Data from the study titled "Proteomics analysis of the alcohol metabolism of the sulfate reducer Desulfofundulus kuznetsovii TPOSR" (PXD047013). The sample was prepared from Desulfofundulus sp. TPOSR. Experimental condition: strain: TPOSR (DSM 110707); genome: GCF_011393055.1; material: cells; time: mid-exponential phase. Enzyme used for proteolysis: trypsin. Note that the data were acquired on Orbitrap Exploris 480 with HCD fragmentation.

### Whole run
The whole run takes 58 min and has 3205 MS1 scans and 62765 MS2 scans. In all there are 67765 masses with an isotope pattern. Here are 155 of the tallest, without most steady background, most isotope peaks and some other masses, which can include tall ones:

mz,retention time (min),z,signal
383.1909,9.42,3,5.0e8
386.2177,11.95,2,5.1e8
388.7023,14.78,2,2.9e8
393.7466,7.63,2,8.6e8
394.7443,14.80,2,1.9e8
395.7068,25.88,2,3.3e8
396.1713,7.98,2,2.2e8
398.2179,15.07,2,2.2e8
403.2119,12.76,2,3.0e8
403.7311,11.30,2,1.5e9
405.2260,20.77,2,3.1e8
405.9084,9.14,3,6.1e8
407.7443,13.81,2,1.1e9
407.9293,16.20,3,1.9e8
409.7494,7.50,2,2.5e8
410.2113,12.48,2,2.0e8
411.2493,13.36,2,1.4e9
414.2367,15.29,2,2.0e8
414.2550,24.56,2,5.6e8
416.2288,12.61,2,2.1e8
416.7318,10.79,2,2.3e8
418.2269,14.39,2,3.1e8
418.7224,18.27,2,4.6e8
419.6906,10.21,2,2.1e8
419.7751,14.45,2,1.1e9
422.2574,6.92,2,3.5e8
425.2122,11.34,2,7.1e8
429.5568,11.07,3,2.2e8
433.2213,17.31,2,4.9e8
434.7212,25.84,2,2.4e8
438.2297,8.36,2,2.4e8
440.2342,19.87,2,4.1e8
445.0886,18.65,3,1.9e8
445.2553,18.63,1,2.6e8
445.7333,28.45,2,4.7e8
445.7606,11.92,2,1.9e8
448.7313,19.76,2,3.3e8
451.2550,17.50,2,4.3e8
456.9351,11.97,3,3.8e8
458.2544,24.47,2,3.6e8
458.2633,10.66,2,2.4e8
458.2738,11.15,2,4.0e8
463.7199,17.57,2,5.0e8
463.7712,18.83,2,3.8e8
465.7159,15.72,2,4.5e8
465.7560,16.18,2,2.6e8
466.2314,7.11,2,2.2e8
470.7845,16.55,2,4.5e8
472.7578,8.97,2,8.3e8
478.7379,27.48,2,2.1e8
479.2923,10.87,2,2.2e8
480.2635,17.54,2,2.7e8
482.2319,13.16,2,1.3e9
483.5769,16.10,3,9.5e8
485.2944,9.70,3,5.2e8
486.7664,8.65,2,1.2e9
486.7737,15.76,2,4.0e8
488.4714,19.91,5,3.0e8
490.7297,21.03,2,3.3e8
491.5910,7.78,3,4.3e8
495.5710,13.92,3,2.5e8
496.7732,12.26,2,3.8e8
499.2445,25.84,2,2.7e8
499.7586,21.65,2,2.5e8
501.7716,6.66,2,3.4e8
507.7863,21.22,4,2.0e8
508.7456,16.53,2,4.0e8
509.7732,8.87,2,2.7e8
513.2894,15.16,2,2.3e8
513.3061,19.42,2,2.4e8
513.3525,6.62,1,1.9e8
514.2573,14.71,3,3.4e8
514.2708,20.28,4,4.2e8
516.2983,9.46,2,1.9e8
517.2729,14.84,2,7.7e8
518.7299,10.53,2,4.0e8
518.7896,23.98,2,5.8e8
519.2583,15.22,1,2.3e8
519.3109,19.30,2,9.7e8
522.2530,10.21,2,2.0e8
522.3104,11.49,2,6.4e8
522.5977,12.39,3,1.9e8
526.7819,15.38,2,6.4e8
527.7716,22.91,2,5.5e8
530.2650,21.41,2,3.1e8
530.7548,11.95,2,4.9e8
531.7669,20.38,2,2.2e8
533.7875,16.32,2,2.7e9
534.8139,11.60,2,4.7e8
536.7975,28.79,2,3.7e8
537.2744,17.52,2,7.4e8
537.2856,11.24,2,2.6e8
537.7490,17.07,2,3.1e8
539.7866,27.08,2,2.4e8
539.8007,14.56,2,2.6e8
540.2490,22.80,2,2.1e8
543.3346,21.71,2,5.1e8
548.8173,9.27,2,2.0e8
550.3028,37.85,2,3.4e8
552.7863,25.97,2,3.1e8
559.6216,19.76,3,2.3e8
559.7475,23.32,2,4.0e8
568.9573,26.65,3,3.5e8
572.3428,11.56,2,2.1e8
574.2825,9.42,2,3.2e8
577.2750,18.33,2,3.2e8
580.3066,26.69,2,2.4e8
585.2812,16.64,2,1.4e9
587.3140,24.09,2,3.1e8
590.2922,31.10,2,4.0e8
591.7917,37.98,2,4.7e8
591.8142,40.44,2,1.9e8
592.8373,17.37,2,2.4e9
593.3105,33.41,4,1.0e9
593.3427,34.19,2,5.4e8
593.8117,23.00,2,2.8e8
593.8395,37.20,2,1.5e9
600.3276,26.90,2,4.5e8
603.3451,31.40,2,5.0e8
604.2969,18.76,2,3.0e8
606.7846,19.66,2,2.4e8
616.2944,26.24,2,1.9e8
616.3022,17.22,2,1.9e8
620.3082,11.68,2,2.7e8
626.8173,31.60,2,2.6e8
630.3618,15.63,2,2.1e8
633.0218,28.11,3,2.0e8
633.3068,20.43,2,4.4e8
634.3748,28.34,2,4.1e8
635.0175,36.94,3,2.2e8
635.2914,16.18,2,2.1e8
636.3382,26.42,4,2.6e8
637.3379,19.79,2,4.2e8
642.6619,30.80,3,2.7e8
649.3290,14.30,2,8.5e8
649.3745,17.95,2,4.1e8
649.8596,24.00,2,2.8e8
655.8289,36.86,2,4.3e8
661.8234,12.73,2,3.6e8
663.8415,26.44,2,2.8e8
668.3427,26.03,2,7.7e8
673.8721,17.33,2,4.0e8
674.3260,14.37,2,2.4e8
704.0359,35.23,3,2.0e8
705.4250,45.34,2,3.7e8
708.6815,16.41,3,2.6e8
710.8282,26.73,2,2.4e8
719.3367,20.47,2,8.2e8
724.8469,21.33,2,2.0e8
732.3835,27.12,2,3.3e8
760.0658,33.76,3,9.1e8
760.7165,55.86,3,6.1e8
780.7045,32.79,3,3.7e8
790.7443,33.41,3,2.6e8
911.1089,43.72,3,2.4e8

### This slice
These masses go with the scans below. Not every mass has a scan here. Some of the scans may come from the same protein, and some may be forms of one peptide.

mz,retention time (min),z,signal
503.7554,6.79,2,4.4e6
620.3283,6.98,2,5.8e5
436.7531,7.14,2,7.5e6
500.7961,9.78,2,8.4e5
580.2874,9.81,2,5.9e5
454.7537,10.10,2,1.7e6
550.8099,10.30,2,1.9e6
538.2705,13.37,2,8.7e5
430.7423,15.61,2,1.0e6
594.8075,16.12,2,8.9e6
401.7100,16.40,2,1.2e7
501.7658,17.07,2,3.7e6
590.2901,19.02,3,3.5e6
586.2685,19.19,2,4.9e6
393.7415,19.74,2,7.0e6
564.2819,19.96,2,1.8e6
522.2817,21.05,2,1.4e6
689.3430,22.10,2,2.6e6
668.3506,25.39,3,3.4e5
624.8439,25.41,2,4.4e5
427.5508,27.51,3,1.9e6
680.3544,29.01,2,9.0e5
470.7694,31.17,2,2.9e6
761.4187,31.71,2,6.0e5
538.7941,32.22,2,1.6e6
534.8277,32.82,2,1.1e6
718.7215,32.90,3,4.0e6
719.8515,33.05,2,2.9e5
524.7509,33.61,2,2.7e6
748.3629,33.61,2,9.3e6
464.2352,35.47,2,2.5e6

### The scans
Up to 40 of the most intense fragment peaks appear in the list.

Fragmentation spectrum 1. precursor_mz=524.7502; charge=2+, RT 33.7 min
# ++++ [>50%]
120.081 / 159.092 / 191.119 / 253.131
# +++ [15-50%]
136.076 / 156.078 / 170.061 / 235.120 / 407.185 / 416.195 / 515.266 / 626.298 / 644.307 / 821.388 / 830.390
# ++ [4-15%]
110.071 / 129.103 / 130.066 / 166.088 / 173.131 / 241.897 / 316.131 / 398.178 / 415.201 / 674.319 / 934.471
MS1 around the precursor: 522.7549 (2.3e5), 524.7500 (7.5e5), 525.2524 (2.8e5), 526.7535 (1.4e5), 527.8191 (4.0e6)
What each peak is: {"156.078": "y1", "253.131": "y2", "416.195": "y3", "515.266": "y4", "644.307": "y5", "830.390": "y6", "235.120": "y2-H2O", "626.298": "y5-H2O", "191.119": "a2", "316.131": "WE internal", "415.201": "WEV internal", "110.071": "immonium H", "120.081": "immonium F", "136.076": "immonium Y", "159.092": "immonium W"}
Rank 1: AFWEVYPH (99%)

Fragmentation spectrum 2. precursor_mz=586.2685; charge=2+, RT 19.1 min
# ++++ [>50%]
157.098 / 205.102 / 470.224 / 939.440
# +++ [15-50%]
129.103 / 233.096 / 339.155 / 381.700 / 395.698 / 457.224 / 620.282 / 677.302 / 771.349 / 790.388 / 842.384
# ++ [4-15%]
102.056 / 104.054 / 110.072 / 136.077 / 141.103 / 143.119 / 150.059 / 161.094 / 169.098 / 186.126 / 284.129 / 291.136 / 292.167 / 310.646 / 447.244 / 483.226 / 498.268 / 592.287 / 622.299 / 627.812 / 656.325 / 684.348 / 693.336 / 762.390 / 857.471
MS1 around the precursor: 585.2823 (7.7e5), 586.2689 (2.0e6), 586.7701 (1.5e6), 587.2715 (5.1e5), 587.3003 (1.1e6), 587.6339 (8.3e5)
What each peak is: {"150.059": "y1", "457.224": "y4", "656.325": "y6", "771.349": "y7", "842.384": "y8", "939.440": "y9", "470.224": "y9++", "233.096": "b2", "205.102": "a2", "141.103": "PA-CO internal", "169.098": "PA internal", "483.226": "PADQA internal", "620.282": "PADQAH internal", "104.054": "immonium M", "110.072": "immonium H"}
Rank 1: TMPADQAHGIM (99%)

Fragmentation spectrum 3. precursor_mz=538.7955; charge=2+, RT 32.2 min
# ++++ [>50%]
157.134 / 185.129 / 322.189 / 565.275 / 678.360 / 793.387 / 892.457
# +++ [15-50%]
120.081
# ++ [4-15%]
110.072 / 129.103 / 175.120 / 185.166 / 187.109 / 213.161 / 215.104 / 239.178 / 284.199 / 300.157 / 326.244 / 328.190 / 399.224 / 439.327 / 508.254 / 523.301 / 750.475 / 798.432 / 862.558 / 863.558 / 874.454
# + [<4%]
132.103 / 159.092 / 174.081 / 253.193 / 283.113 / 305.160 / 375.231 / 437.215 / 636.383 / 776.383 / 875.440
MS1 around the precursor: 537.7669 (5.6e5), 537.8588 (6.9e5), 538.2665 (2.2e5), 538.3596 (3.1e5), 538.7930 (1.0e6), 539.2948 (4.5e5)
What each peak is: {"175.120": "y1", "322.189": "y2", "437.215": "y3", "508.254": "y4", "565.275": "y5", "678.360": "y6", "793.387": "y7", "892.457": "y8", "185.129": "b2", "284.199": "b3", "399.224": "b4", "305.160": "y2-NH3", "157.134": "a2", "185.166": "LV-CO internal", "187.109": "VD-CO internal", "213.161": "LV internal", "215.104": "VD internal", "328.190": "LVD internal", "120.081": "immonium F"}
Rank 1: ALVDLGADFR (99%)

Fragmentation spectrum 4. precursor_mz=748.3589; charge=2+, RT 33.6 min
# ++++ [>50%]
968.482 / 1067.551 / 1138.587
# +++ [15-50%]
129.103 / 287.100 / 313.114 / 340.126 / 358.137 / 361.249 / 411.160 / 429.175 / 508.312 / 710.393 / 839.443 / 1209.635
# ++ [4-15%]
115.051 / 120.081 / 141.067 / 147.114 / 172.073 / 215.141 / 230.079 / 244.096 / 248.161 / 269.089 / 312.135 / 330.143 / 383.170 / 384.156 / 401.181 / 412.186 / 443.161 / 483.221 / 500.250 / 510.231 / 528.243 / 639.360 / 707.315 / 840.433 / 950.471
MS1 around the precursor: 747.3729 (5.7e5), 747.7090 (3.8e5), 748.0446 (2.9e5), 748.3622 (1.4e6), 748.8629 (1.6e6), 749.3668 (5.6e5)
What each peak is: {"147.114": "y1", "248.161": "y2", "361.249": "y3", "508.312": "y4", "639.360": "y5", "710.393": "y6", "839.443": "y7", "968.482": "y8", "1067.551": "y9", "1138.587": "y10", "1209.635": "y11", "115.051": "b2", "172.073": "b3", "287.100": "b4", "358.137": "b5", "429.175": "b6", "528.243": "b7", "129.103": "y1-H2O", "950.471": "y8-H2O", "269.089": "b4-H2O", "340.126": "b5-H2O", "411.160": "b6-H2O", "510.231": "b7-H2O", "330.143": "a5", "401.181": "a6", "500.250": "a7", "215.141": "LT internal", "230.079": "GGD internal", "244.096": "GDA internal", "120.081": "immonium F"}
Rank 1: GGGDAAVEEAMFLTK (90%)

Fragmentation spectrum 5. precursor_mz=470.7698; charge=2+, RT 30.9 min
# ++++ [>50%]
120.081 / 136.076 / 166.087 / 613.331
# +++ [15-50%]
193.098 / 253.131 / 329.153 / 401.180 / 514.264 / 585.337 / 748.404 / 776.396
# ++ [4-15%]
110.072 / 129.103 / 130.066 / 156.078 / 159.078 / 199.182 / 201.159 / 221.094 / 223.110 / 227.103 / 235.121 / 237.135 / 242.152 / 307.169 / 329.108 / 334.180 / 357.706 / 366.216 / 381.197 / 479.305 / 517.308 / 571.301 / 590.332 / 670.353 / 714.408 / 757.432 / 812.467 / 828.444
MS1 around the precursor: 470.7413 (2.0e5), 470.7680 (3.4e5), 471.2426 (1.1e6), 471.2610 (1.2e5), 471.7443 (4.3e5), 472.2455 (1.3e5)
What each peak is: {"156.078": "y1", "253.131": "y2", "366.216": "y3", "479.305": "y4", "221.094": "b2", "334.180": "b3", "235.121": "y2-H2O", "590.332": "y5-NH3", "193.098": "a2", "110.072": "immonium H", "136.076": "immonium Y"}
Rank 1: GYIQLLPH (80%); alternatively GYLQLLPH (10%)
The sequence fits with Ile and with Leu.

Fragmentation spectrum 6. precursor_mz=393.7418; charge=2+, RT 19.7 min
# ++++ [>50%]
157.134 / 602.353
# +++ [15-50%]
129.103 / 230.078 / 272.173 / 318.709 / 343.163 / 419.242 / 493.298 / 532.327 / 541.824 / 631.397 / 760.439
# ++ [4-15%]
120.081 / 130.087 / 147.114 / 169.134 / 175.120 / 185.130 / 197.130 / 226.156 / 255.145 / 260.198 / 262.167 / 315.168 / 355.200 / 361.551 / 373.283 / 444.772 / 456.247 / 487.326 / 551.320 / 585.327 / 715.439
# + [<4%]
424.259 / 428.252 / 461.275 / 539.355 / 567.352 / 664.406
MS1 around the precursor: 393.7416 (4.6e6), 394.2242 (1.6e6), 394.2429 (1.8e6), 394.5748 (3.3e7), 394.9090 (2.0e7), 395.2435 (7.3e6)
What each peak is: {"147.114": "y1", "260.198": "y2", "373.283": "y3", "487.326": "y4", "602.353": "y5", "715.439": "y6", "185.130": "b2", "129.103": "y1-H2O", "130.087": "y1-NH3", "585.327": "y5-NH3", "157.134": "a2", "343.163": "IDN internal", "456.247": "IDNL internal"}
Rank 1: AIDNLIK (99%)

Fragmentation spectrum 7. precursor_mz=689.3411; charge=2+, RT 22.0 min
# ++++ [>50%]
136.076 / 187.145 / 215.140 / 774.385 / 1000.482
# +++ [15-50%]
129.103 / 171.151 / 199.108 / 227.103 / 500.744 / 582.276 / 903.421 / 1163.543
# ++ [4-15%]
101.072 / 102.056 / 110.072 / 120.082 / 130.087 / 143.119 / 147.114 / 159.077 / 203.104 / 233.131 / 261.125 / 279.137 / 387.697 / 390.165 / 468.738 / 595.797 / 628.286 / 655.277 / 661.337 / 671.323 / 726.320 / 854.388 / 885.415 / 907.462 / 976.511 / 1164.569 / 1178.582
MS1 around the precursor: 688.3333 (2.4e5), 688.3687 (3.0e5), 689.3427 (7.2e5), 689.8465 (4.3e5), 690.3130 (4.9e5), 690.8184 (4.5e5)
What each peak is: {"147.114": "y1", "774.385": "y7", "387.697": "y7++", "1000.482": "y9", "500.744": "y9++", "1163.543": "y10", "582.276": "y10++", "215.140": "b2", "129.103": "y1-H2O", "130.087": "y1-NH3", "885.415": "b8-H2O", "187.145": "a2", "199.108": "PE-CO internal", "227.103": "PE internal", "233.131": "YP-CO internal", "261.125": "YP internal", "390.165": "YPE internal", "655.277": "PEPMAE internal", "101.072": "immonium Q", "102.056": "immonium E", "136.076": "immonium Y"}
Rank 1: TLYPEPMAEAQK (85%)

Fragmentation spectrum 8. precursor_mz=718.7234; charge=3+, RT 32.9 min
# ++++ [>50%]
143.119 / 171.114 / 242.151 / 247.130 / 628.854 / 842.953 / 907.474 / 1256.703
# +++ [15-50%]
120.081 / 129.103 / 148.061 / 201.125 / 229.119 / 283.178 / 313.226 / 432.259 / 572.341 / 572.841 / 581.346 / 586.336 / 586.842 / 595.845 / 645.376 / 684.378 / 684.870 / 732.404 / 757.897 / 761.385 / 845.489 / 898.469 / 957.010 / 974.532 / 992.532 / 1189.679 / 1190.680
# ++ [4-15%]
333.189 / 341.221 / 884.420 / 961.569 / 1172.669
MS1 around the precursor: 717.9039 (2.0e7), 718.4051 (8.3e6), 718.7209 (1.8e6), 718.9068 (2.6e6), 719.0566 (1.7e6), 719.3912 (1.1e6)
What each peak is: {"333.189": "y3", "432.259": "y4", "645.376": "y6", "732.404": "y7", "845.489": "y8", "974.532": "y9", "1256.703": "y12", "628.854": "y12++", "757.897": "y14++", "842.953": "y16++", "907.474": "y17++", "957.010": "y18++", "992.532": "y19++", "171.114": "b2", "242.151": "b3", "341.221": "b4", "684.378": "y13-H2O++", "684.870": "y13-NH3++", "143.119": "a2", "313.226": "a4", "201.125": "IS internal", "229.119": "VE internal", "283.178": "PGK internal"}
Rank 1: GLAVEGLEEPGKEISNVVTGR (99%)

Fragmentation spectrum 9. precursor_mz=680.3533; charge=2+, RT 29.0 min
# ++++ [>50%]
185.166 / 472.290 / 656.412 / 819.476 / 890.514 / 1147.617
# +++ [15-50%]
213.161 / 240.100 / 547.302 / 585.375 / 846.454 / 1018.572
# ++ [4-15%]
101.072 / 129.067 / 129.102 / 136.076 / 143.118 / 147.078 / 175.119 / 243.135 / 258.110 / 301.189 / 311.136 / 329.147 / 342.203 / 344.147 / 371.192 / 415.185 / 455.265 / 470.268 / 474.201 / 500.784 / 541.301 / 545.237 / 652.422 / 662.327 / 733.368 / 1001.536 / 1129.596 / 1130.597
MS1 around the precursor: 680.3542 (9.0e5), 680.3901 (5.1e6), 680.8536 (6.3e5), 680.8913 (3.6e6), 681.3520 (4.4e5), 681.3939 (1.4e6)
What each peak is: {"175.119": "y1", "547.302": "y5", "662.327": "y6", "733.368": "y7", "846.454": "y8", "415.185": "b4", "143.118": "a2"}
Rank 1: AVDEVLADPAGFR (90%)

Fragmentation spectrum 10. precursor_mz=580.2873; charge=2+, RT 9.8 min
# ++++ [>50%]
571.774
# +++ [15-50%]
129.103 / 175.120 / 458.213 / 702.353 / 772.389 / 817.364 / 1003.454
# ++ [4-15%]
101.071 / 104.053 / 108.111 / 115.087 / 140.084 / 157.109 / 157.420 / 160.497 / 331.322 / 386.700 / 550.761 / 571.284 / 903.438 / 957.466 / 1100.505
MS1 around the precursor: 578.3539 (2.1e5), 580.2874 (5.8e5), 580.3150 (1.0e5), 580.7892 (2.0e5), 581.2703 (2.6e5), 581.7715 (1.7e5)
What each peak is: {"175.120": "y1", "702.353": "y8", "1003.454": "y10", "458.213": "b3", "817.364": "b8", "157.109": "y1-H2O", "571.284": "p-H2O++", "571.774": "p-NH3++"}
Rank 1: RWDTSGGGPAR (85%)

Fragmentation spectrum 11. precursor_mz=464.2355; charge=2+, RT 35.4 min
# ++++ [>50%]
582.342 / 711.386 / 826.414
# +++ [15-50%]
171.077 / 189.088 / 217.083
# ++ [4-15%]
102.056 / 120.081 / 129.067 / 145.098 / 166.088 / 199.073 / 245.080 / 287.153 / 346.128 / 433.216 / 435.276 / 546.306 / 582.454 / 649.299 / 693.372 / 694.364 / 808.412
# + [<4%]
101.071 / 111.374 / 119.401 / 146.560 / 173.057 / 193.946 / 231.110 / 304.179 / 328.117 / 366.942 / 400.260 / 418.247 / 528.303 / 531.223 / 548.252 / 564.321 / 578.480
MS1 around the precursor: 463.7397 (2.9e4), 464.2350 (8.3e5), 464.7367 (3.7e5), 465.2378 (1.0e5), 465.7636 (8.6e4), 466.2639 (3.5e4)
What each peak is: {"166.088": "y1", "435.276": "y3", "582.342": "y4", "711.386": "y5", "826.414": "y6", "217.083": "b2", "346.128": "b3", "649.299": "b5", "418.247": "y3-NH3", "693.372": "y5-H2O", "694.364": "y5-NH3", "808.412": "y6-H2O", "199.073": "b2-H2O", "328.117": "b3-H2O", "189.088": "a2", "245.080": "DE internal", "304.179": "FR internal", "546.306": "EFRL internal", "548.252": "DEFR internal", "102.056": "immonium E", "120.081": "immonium F"}
Rank 1: TDEFRLF (99%)

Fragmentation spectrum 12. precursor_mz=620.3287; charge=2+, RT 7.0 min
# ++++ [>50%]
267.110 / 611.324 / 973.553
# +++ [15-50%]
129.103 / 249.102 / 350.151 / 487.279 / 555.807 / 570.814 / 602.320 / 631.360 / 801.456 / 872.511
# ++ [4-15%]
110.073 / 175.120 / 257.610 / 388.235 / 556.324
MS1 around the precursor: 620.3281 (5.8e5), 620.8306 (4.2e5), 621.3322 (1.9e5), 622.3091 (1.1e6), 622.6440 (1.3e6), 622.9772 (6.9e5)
What each peak is: {"175.120": "y1", "388.235": "y3", "631.360": "y5", "801.456": "y7", "872.511": "y8", "973.553": "y9", "487.279": "y9++", "555.807": "y10++", "267.110": "b2", "249.102": "b2-H2O", "350.151": "b3-H2O", "611.324": "p-H2O++", "110.073": "immonium H"}
Rank 1: EHTAGIKDNVR (99%)

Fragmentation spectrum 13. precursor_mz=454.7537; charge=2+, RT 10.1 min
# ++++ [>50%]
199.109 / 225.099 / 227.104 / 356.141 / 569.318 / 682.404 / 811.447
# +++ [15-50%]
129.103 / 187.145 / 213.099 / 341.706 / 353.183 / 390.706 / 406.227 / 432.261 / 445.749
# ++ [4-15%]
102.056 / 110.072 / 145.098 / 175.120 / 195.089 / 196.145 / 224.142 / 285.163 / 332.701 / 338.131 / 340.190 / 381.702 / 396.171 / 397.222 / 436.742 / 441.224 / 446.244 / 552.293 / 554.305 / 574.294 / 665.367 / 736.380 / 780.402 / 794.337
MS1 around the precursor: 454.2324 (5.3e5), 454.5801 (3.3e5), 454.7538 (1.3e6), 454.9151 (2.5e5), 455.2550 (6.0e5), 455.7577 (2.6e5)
What each peak is: {"432.261": "y3", "569.318": "y4", "285.163": "y4++", "682.404": "y5", "341.706": "y5++", "811.447": "y6", "406.227": "y6++", "227.104": "b2", "340.190": "b3", "381.702": "b6++", "129.103": "y1-H2O", "552.293": "y4-NH3", "332.701": "y5-H2O++", "397.222": "y6-H2O++", "199.109": "a2", "445.749": "p-H2O++", "446.244": "p-NH3++", "102.056": "immonium E", "110.072": "immonium H"}
Rank 1: PEIHREK (98%)

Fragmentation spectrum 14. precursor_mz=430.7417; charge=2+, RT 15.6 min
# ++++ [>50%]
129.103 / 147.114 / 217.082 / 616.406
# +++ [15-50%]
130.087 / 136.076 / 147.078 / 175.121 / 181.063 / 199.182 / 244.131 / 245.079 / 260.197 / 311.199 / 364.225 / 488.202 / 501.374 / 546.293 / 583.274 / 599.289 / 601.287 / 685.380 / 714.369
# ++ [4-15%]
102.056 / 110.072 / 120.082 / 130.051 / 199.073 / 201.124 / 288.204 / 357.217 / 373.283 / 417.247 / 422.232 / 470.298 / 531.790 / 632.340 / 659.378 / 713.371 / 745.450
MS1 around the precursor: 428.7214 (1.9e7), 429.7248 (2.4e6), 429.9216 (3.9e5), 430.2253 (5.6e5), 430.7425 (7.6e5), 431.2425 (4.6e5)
What each peak is: {"147.114": "y1", "260.197": "y2", "373.283": "y3", "501.374": "y4", "616.406": "y5", "745.450": "y6", "245.079": "b2", "488.202": "b4", "601.287": "b5", "714.369": "b6", "129.103": "y1-H2O", "130.087": "y1-NH3", "364.225": "y6-H2O++", "583.274": "b5-H2O", "217.082": "a2", "422.232": "p-NH3++", "244.131": "DK internal", "357.217": "DKI internal", "470.298": "DKIL internal", "102.056": "immonium E"}
Rank 1: DEDKILK (99%)

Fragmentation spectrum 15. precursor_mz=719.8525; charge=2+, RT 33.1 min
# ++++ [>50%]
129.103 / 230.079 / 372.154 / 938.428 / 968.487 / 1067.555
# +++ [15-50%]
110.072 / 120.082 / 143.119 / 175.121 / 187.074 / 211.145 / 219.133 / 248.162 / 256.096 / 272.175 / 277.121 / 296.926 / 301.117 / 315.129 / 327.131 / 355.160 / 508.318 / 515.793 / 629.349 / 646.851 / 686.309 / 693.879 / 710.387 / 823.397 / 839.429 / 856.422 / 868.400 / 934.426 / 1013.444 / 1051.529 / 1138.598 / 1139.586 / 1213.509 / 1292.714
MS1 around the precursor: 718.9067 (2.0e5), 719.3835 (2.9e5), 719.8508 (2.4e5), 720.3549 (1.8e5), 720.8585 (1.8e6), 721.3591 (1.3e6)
Relative to scan 4, the neutral mass is about 57.01 Da lighter. Shared peaks include scan 4's y2, y4, y6, y7, y8, y9 and y10. Moved by the same mass: scan 4's b5 to 301.117 (b4 here), b6 to 372.154 (b5 here).
What each peak is: {"248.162": "y2", "508.318": "y4", "710.387": "y6", "839.429": "y7", "968.487": "y8", "1067.555": "y9", "1138.598": "y10", "230.079": "b3", "301.117": "b4", "372.154": "b5", "129.103": "y1-H2O", "187.074": "DA internal", "120.082": "immonium F"}
Rank 1: GGDAAVEEAMFLTK (99%)

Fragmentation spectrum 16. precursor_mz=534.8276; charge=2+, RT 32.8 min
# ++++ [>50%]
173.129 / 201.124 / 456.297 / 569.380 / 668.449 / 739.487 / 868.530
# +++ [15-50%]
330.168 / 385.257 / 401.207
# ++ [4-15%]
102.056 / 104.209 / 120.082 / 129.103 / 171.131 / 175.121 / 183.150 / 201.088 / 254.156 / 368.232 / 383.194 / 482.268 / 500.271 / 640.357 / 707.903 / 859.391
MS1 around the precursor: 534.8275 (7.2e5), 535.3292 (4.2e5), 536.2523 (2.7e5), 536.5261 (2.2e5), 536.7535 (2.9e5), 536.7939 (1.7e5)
What each peak is: {"175.121": "y1", "385.257": "y3", "456.297": "y4", "569.380": "y5", "668.449": "y6", "739.487": "y7", "868.530": "y8", "201.124": "b2", "330.168": "b3", "401.207": "b4", "500.271": "b5", "368.232": "y3-NH3", "383.194": "b4-H2O", "482.268": "b5-H2O", "173.129": "a2", "201.088": "EA internal", "102.056": "immonium E"}
Rank 1: SLEAVLAPLR (99%)

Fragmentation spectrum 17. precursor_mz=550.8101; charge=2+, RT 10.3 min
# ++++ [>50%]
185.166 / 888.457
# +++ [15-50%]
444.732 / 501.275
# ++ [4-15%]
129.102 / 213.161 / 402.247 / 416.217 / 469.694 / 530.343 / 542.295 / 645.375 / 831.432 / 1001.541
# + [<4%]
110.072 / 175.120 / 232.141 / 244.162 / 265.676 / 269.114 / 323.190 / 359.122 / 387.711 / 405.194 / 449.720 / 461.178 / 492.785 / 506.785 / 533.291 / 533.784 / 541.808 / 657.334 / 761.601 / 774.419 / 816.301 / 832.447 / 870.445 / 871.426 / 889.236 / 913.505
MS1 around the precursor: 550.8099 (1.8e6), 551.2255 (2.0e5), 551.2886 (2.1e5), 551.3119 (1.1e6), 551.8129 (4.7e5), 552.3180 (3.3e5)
What each peak is: {"175.120": "y1", "232.141": "y2", "402.247": "y4", "530.343": "y5", "265.676": "y5++", "645.375": "y6", "323.190": "y6++", "774.419": "y7", "387.711": "y7++", "831.432": "y8", "416.217": "y8++", "888.457": "y9", "444.732": "y9++", "1001.541": "y10", "501.275": "y10++", "213.161": "b2", "870.445": "y9-H2O", "871.426": "y9-NH3", "185.166": "a2", "541.808": "p-H2O++", "542.295": "p-NH3++", "359.122": "GGED internal"}
Rank 1: VIGGEDKGLGR (99%)

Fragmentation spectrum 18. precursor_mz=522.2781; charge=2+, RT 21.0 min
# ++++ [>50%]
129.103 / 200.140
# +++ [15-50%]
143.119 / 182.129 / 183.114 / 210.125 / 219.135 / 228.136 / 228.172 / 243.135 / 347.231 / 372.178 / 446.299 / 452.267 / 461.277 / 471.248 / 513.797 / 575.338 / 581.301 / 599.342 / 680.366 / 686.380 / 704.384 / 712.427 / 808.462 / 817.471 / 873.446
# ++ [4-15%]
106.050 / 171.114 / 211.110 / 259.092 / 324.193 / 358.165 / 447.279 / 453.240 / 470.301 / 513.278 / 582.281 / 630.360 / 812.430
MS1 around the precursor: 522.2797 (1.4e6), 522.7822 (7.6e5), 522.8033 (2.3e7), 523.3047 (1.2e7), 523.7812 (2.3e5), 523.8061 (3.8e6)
What each peak is: {"630.360": "y6", "873.446": "y9", "171.114": "b2", "228.136": "b3", "812.430": "b9", "210.125": "b3-H2O", "143.119": "a2", "200.140": "a3", "513.278": "p-H2O++"}
Rank 1: GIGGEADVLGR (40%)

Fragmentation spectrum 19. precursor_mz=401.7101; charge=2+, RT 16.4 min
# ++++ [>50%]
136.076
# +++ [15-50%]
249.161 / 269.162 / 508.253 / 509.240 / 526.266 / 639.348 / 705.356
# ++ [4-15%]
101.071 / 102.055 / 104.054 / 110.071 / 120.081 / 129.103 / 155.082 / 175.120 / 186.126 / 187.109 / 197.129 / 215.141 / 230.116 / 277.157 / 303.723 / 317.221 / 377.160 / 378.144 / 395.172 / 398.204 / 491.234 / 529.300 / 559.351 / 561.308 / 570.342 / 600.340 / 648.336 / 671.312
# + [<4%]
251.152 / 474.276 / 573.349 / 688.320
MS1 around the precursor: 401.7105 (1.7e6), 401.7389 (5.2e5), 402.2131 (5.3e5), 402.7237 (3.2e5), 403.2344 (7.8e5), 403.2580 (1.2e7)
What each peak is: {"175.120": "y1", "474.276": "y4", "561.308": "y5", "648.336": "y6", "705.356": "y7", "155.082": "b2", "102.055": "immonium E"}
Rank 1: PGSSLEGR (85%)

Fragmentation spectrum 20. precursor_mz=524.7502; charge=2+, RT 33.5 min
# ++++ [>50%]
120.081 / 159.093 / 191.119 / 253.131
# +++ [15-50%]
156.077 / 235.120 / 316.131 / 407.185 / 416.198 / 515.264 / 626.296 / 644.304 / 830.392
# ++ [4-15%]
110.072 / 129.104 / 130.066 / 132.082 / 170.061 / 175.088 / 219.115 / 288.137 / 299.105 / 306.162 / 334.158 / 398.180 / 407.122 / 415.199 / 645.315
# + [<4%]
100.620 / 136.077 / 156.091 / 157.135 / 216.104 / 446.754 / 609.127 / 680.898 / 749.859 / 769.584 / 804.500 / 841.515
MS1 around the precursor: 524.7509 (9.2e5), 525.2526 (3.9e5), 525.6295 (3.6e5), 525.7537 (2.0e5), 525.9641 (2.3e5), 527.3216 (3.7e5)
Same precursor as scan 1 and at about the same time. Recurring here: scan 1's y1, y2, y3, y4, y5 and y6.
What each peak is: {"156.077": "y1", "253.131": "y2", "416.198": "y3", "515.264": "y4", "644.304": "y5", "830.392": "y6", "219.115": "b2", "235.120": "y2-H2O", "626.296": "y5-H2O", "191.119": "a2", "288.137": "WE-CO internal", "306.162": "FW-CO internal", "316.131": "WE internal", "334.158": "FW internal", "415.199": "WEV internal", "110.072": "immonium H", "120.081": "immonium F", "136.077": "immonium Y", "159.093": "immonium W"}
Rank 1: AFWEVYPH (99%)

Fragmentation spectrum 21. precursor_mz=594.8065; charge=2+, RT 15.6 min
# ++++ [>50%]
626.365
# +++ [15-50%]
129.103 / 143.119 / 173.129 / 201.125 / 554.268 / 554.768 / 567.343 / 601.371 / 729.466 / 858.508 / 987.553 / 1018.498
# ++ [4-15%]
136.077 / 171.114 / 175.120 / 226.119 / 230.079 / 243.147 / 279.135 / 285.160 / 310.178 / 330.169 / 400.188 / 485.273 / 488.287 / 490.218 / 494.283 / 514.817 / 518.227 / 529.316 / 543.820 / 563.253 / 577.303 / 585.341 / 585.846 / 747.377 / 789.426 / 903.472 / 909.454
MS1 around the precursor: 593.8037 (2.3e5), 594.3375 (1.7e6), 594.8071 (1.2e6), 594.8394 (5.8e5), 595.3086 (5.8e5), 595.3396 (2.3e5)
What each peak is: {"175.120": "y1", "529.316": "y5", "626.365": "y6", "789.426": "y7", "903.472": "y8", "1018.498": "y9", "171.114": "b2", "400.188": "b4", "563.253": "b5", "143.119": "a2", "136.077": "immonium Y"}
Rank 1: AVDNYPSPVAR (99%)

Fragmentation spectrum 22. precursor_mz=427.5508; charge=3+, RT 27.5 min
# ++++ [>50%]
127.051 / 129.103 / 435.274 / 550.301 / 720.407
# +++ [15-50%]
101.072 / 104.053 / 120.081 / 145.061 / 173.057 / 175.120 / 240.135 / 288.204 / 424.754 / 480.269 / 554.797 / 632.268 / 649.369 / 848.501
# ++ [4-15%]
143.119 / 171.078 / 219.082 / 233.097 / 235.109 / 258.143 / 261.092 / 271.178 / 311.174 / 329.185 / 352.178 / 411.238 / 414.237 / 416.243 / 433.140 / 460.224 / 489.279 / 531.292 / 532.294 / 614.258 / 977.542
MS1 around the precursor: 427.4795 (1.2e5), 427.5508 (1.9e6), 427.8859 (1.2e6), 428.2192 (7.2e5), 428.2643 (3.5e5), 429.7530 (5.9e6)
What each peak is: {"175.120": "y1", "288.204": "y2", "435.274": "y3", "550.301": "y4", "649.369": "y5", "720.407": "y6", "848.501": "y7", "424.754": "y7++", "977.542": "y8", "489.279": "y8++", "554.797": "y9++", "173.057": "b2", "433.140": "b4", "632.268": "b6", "271.178": "y2-NH3", "532.294": "y4-H2O", "416.243": "y7-NH3++", "480.269": "y8-H2O++", "614.258": "b6-H2O", "145.061": "a2", "233.097": "ME-CO internal", "240.135": "EK-H2O internal", "258.143": "EK internal", "261.092": "ME internal", "311.174": "EKA-H2O internal", "329.185": "EKA internal", "414.237": "KAVD internal", "460.224": "MEKA internal", "104.053": "immonium M", "120.081": "immonium F"}
Rank 1: GDMEKAVDFLR (99%)

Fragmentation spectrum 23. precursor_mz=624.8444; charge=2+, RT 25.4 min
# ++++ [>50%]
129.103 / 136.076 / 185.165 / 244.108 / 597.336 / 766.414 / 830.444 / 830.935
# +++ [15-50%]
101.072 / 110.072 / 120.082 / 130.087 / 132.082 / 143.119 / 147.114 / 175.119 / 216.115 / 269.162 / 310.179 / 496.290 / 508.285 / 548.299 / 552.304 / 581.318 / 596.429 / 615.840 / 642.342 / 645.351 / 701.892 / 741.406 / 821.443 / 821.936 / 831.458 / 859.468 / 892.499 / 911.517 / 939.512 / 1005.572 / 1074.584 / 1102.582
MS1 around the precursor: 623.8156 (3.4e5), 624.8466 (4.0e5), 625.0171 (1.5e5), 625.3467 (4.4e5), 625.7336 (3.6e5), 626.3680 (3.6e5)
What each peak is: {"147.114": "y1", "310.179": "y2", "508.285": "y4", "892.499": "y7", "1005.572": "y8", "244.108": "b2", "642.342": "b5", "741.406": "b6", "939.512": "b8", "1102.582": "b9", "129.103": "y1-H2O", "130.087": "y1-NH3", "821.443": "b7-NH3", "216.115": "a2", "911.517": "a8", "1074.584": "a9", "615.840": "p-H2O++", "136.076": "immonium Y"}
Rank 1: GWLERVPTYK (99%)

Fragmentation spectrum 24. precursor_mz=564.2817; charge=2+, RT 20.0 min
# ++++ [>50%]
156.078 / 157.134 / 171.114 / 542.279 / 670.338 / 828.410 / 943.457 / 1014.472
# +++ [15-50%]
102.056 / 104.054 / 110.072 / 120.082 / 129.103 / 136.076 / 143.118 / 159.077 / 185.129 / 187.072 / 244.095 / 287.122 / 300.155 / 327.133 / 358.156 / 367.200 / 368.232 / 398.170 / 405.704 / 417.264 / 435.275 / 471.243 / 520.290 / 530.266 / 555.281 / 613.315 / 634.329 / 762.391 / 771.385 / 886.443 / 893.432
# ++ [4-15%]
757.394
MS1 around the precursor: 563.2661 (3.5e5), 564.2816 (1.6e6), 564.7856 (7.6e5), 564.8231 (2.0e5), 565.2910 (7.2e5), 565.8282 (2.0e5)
What each peak is: {"156.078": "y1", "287.122": "y2", "358.156": "y3", "471.243": "y4", "542.279": "y5", "613.315": "y6", "670.338": "y7", "771.385": "y8", "828.410": "y9", "1014.472": "y11", "171.114": "b2", "300.155": "b3", "405.704": "y9-H2O++", "143.118": "a2", "555.281": "p-H2O++", "157.134": "AL-CO internal", "159.077": "GT internal", "185.129": "AL internal", "187.072": "GE internal", "244.095": "GEG internal", "102.056": "immonium E", "104.054": "immonium M", "110.072": "immonium H"}
Rank 1: LGEGTGAALAMH (99%)

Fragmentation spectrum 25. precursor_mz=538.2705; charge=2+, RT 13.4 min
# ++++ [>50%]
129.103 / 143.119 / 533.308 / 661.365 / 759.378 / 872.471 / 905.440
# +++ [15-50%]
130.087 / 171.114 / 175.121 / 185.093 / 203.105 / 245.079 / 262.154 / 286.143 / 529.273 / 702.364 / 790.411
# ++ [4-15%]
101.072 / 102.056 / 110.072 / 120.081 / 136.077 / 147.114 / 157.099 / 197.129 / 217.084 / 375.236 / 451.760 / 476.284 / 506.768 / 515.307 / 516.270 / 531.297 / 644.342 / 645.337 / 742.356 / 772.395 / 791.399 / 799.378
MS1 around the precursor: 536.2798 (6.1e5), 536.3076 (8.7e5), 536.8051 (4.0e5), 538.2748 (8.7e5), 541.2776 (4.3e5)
What each peak is: {"175.121": "y1", "262.154": "y2", "375.236": "y3", "476.284": "y4", "533.308": "y5", "661.365": "y6", "790.411": "y7", "905.440": "y8", "171.114": "b2", "286.143": "b3", "515.307": "y5-H2O", "644.342": "y6-NH3", "772.395": "y7-H2O", "143.119": "a2", "529.273": "p-H2O++", "217.084": "DE-CO internal", "245.079": "DE internal", "101.072": "immonium Q", "102.056": "immonium E"}
Rank 1: GLDEQGTLSR (90%)

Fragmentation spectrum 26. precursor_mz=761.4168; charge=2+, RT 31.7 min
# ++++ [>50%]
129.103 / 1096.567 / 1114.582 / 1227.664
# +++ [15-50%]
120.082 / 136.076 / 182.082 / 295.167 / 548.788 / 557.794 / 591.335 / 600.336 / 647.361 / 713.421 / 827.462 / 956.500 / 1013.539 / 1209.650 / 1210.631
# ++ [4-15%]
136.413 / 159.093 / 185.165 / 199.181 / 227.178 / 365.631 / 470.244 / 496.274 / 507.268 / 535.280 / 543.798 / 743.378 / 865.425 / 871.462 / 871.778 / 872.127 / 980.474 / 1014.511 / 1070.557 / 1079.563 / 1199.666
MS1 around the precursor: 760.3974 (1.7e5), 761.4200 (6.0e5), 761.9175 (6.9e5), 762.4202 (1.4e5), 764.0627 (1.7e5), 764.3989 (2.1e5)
What each peak is: {"182.082": "y1", "295.167": "y2", "600.336": "b6", "713.421": "b7", "827.462": "b8", "956.500": "b9", "1013.539": "b10", "507.268": "b10++", "1114.582": "b11", "557.794": "b11++", "1227.664": "b12", "470.244": "b9-NH3++", "1096.567": "b11-H2O", "548.788": "b11-H2O++", "1209.650": "b12-H2O", "1210.631": "b12-NH3", "1199.666": "a12", "199.181": "LI-CO internal", "227.178": "LI internal", "136.076": "immonium Y"}
Rank 1: KAASELINEGTLIY (99%)

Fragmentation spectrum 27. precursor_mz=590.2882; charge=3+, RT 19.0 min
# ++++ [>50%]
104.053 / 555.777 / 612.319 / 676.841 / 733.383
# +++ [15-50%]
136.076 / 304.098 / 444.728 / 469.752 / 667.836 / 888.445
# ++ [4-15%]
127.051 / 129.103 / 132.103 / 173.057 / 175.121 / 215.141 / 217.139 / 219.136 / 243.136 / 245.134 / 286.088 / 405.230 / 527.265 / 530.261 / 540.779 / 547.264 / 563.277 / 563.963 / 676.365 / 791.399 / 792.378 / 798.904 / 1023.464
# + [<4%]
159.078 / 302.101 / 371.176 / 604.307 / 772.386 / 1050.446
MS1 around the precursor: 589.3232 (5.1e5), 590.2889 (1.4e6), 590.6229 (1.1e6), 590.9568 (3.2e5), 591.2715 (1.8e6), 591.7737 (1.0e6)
What each peak is: {"175.121": "y1", "405.230": "y7++", "469.752": "y8++", "527.265": "y9++", "555.777": "y10++", "612.319": "y11++", "676.841": "y12++", "733.383": "y13++", "798.904": "y14++", "173.057": "b2", "304.098": "b3", "547.264": "y10-NH3++", "667.836": "y12-H2O++", "286.088": "b3-H2O", "215.141": "LE-CO internal", "217.139": "ML-CO internal", "243.136": "LE internal", "245.134": "ML internal", "302.101": "GDE internal", "104.053": "immonium M"}
Rank 1: GDMLELGDEAQAAHRR (99%)

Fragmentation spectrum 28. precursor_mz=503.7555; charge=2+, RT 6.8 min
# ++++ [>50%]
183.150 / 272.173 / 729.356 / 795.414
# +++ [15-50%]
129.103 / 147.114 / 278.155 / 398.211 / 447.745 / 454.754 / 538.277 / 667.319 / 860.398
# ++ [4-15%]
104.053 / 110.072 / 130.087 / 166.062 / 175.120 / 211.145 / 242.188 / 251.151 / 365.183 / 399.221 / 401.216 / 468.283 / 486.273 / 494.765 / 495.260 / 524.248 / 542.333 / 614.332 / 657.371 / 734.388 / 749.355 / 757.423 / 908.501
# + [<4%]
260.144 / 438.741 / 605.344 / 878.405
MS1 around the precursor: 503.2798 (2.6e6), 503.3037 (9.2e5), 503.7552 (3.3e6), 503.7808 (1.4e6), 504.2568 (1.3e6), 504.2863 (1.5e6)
What each peak is: {"147.114": "y1", "278.155": "y2", "749.355": "y6", "486.273": "b4", "614.332": "b5", "729.356": "b6", "365.183": "b6++", "860.398": "b7", "129.103": "y1-H2O", "130.087": "y1-NH3", "260.144": "y2-H2O", "104.053": "immonium M"}
Rank 1: TRVEQDMK (99%)

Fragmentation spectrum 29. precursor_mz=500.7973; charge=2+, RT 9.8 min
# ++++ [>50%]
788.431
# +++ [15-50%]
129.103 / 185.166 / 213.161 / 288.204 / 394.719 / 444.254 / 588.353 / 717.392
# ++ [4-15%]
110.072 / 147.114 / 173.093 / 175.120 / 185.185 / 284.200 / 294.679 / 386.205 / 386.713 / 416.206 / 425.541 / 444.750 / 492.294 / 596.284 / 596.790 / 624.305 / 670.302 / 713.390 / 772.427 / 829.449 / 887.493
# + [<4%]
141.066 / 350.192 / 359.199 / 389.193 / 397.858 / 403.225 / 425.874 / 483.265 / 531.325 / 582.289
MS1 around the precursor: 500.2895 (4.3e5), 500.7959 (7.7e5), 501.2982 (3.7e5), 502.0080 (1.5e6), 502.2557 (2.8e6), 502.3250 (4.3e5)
What each peak is: {"175.120": "y1", "288.204": "y2", "403.225": "y3", "531.325": "y4", "588.353": "y5", "294.679": "y5++", "717.392": "y6", "359.199": "y6++", "788.431": "y7", "394.719": "y7++", "887.493": "y8", "444.254": "y8++", "213.161": "b2", "284.200": "b3", "713.390": "b7", "386.205": "y3-NH3", "350.192": "y6-H2O++", "185.166": "a2"}
Rank 1: LVAEGKDLR (99%)

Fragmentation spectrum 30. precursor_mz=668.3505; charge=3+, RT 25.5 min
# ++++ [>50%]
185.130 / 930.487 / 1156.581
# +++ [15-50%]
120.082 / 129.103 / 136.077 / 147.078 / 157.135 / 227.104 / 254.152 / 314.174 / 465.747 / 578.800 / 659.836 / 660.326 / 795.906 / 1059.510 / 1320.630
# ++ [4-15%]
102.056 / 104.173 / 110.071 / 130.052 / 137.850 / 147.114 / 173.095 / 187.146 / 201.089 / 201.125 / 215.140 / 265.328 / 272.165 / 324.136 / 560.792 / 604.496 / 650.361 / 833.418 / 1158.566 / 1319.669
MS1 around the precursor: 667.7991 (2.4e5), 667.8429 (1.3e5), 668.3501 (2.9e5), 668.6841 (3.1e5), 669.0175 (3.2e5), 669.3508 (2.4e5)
What each peak is: {"833.418": "y7", "930.487": "y8", "465.747": "y8++", "1059.510": "y9", "1156.581": "y10", "578.800": "y10++", "660.326": "y11++", "795.906": "y14++", "185.130": "b2", "314.174": "b3", "157.135": "a2", "187.146": "TL-CO internal", "201.089": "AE internal", "215.140": "TL internal", "227.104": "PE internal", "102.056": "immonium E", "136.077": "immonium Y"}
Rank 1: IAEVGTLYPEPMAEAQKR (90%)

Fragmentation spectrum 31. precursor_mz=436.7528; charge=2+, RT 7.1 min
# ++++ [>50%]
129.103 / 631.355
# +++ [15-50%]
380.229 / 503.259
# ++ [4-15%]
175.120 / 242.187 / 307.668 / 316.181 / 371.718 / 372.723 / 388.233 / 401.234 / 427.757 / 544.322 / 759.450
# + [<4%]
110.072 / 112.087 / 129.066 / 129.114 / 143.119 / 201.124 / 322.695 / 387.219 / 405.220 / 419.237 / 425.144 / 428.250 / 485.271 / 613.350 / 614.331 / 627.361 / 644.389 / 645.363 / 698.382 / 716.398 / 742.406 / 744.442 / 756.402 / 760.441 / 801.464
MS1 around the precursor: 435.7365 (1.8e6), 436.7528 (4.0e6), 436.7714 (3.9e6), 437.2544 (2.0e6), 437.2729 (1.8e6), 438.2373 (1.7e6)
Against scan 12, the neutral mass is about 367.15 Da lighter. The peaks in common include that scan's y1, y3, y5 and y7.
What each peak is: {"175.120": "y1", "388.233": "y3", "503.259": "y4", "631.355": "y5", "316.181": "y5++", "744.442": "y6", "372.723": "y6++", "801.464": "y7", "401.234": "y7++", "129.066": "b2", "485.271": "b5", "698.382": "b7", "613.350": "y5-H2O", "614.331": "y5-NH3", "307.668": "y5-NH3++", "242.187": "IK internal", "112.087": "immonium R-NH3", "129.114": "immonium R"}
Rank 1: AGIKDNVR (99%)

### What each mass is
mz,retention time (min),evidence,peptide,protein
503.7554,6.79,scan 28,TRVEQDMK,DNA-directed DNA polymerase (A0A1M6HTT2)
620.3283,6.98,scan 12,EHTAGIKDNVR,Tryptophan--tRNA ligase (A0A1M6HEV4)
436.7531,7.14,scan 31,AGIKDNVR,Tryptophan--tRNA ligase (A0A1M6HEV4)
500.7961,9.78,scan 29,LVAEGKDLR,DNA-directed DNA polymerase (A0A1M6HTT2)
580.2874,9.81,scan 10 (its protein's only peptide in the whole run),RWDTSGGGPAR,PadR family transcriptional regulator (A0A6N7IMQ6) (rests on one peptide)
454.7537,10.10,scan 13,PEIHREK,a variant or close relative of argC
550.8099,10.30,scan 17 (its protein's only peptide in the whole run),VIGGEDKGLGR,23S rRNA (Guanosine2251-2'-O)-methyltransferase (A0A1M6G3F3) (rests on one peptide)
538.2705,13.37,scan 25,GLDEQGTLSR,16S rRNA (cytosine(967)-C(5))-methyltransferase (A0A1M6BPI7)
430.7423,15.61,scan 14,DEDKILK,cobT
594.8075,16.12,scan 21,AVDNYPSPVAR,pheT
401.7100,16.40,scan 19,PGSSLEGR,pheT
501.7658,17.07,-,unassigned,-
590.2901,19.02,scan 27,GDMLELGDEAQAAHRR,murF
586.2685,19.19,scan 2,TMPADQAHGIM,pheT
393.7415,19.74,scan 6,AIDNLIK,argC
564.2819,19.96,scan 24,LGEGTGAALAMH,cobT
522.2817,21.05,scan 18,GIGGEADVLGR (only a guess),"murF, if the peptide is right"
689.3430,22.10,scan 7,TLYPEPMAEAQK,cobT
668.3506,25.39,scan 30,IAEVGTLYPEPMAEAQKR,cobT
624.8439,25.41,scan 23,GWLERVPTYK,Tryptophan--tRNA ligase (A0A1M6HEV4)
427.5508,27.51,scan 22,GDMEKAVDFLR,tsf
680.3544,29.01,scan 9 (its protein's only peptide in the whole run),AVDEVLADPAGFR,Polysaccharide pyruvyl transferase CsaB (A0A1M6I1L0) (rests on one peptide)
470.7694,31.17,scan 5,GYIQLLPH (I or L uncertain),16S rRNA (cytosine(967)-C(5))-methyltransferase (A0A1M6BPI7)
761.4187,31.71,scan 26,KAASELINEGTLIY,Dissimilatory sulfite reductase D (DsrD) (A0A1M6DA61)
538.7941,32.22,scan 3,ALVDLGADFR,argC
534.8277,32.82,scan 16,SLEAVLAPLR,Tryptophan--tRNA ligase (A0A1M6HEV4)
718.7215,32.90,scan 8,GLAVEGLEEPGKEISNVVTGR,pheT
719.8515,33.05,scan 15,GGDAAVEEAMFLTK,Thioredoxin reductase (A0A1M6DIU9)
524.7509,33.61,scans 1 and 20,AFWEVYPH,argC
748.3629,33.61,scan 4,GGGDAAVEEAMFLTK,Thioredoxin reductase (A0A1M6DIU9)
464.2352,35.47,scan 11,TDEFRLF,tsf

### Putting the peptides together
- Scans 1, 3, 6, 13 and 20: 4 peptides of N-acetyl-gamma-glutamyl-phosphate reductase (argC, A0A1M6J209, Desulfofundulus thermosubterraneus) or of its close relatives.
- Scans 2, 8, 19 and 21: 4 peptides of Phenylalanine--tRNA ligase beta subunit (pheT, A0A1M6F6K9, Desulfofundulus thermosubterraneus). These scans cover residues 29-49, 131-141, 204-211 and 401-411 of its 808 residues.
- Scans 4 and 15: 2 peptides of Thioredoxin reductase (SAMN02745219_00932, A0A1M6DIU9, Desulfofundulus thermosubterraneus). These scans cover residues 148-162 of its 304 residues.
- Scans 5 and 25: 2 peptides of 16S rRNA (cytosine(967)-C(5))-methyltransferase (SAMN02745219_00466, A0A1M6BPI7, Desulfofundulus thermosubterraneus). These scans cover residues 418-435 of its 453 residues.
- Scans 7, 14, 24 and 30: 4 peptides of Nicotinate-nucleotide--dimethylbenzimidazole phosphoribosyltransferase (cobT, A0A1M6EZJ1, Desulfofundulus thermosubterraneus). These scans cover residues 7-24, 314-325 and 349-355 of its 355 residues.
- Scans 11 and 22: 2 peptides of Elongation factor Ts (tsf, A0A1M6B2X9, Desulfofundulus thermosubterraneus). These scans cover residues 32-42 and 88-94 of its 217 residues.
- Scans 12, 16, 23 and 31: 4 peptides of Tryptophan--tRNA ligase (SAMN02745219_01995, A0A1M6HEV4, Desulfofundulus thermosubterraneus). These scans cover residues 51-61, 102-111 and 277-286 of its 327 residues.
- Scans 28 and 29: 2 peptides of DNA-directed DNA polymerase (SAMN02745219_02095, A0A1M6HTT2, Desulfofundulus thermosubterraneus). These scans cover residues 271-279 and 333-340 of its 579 residues.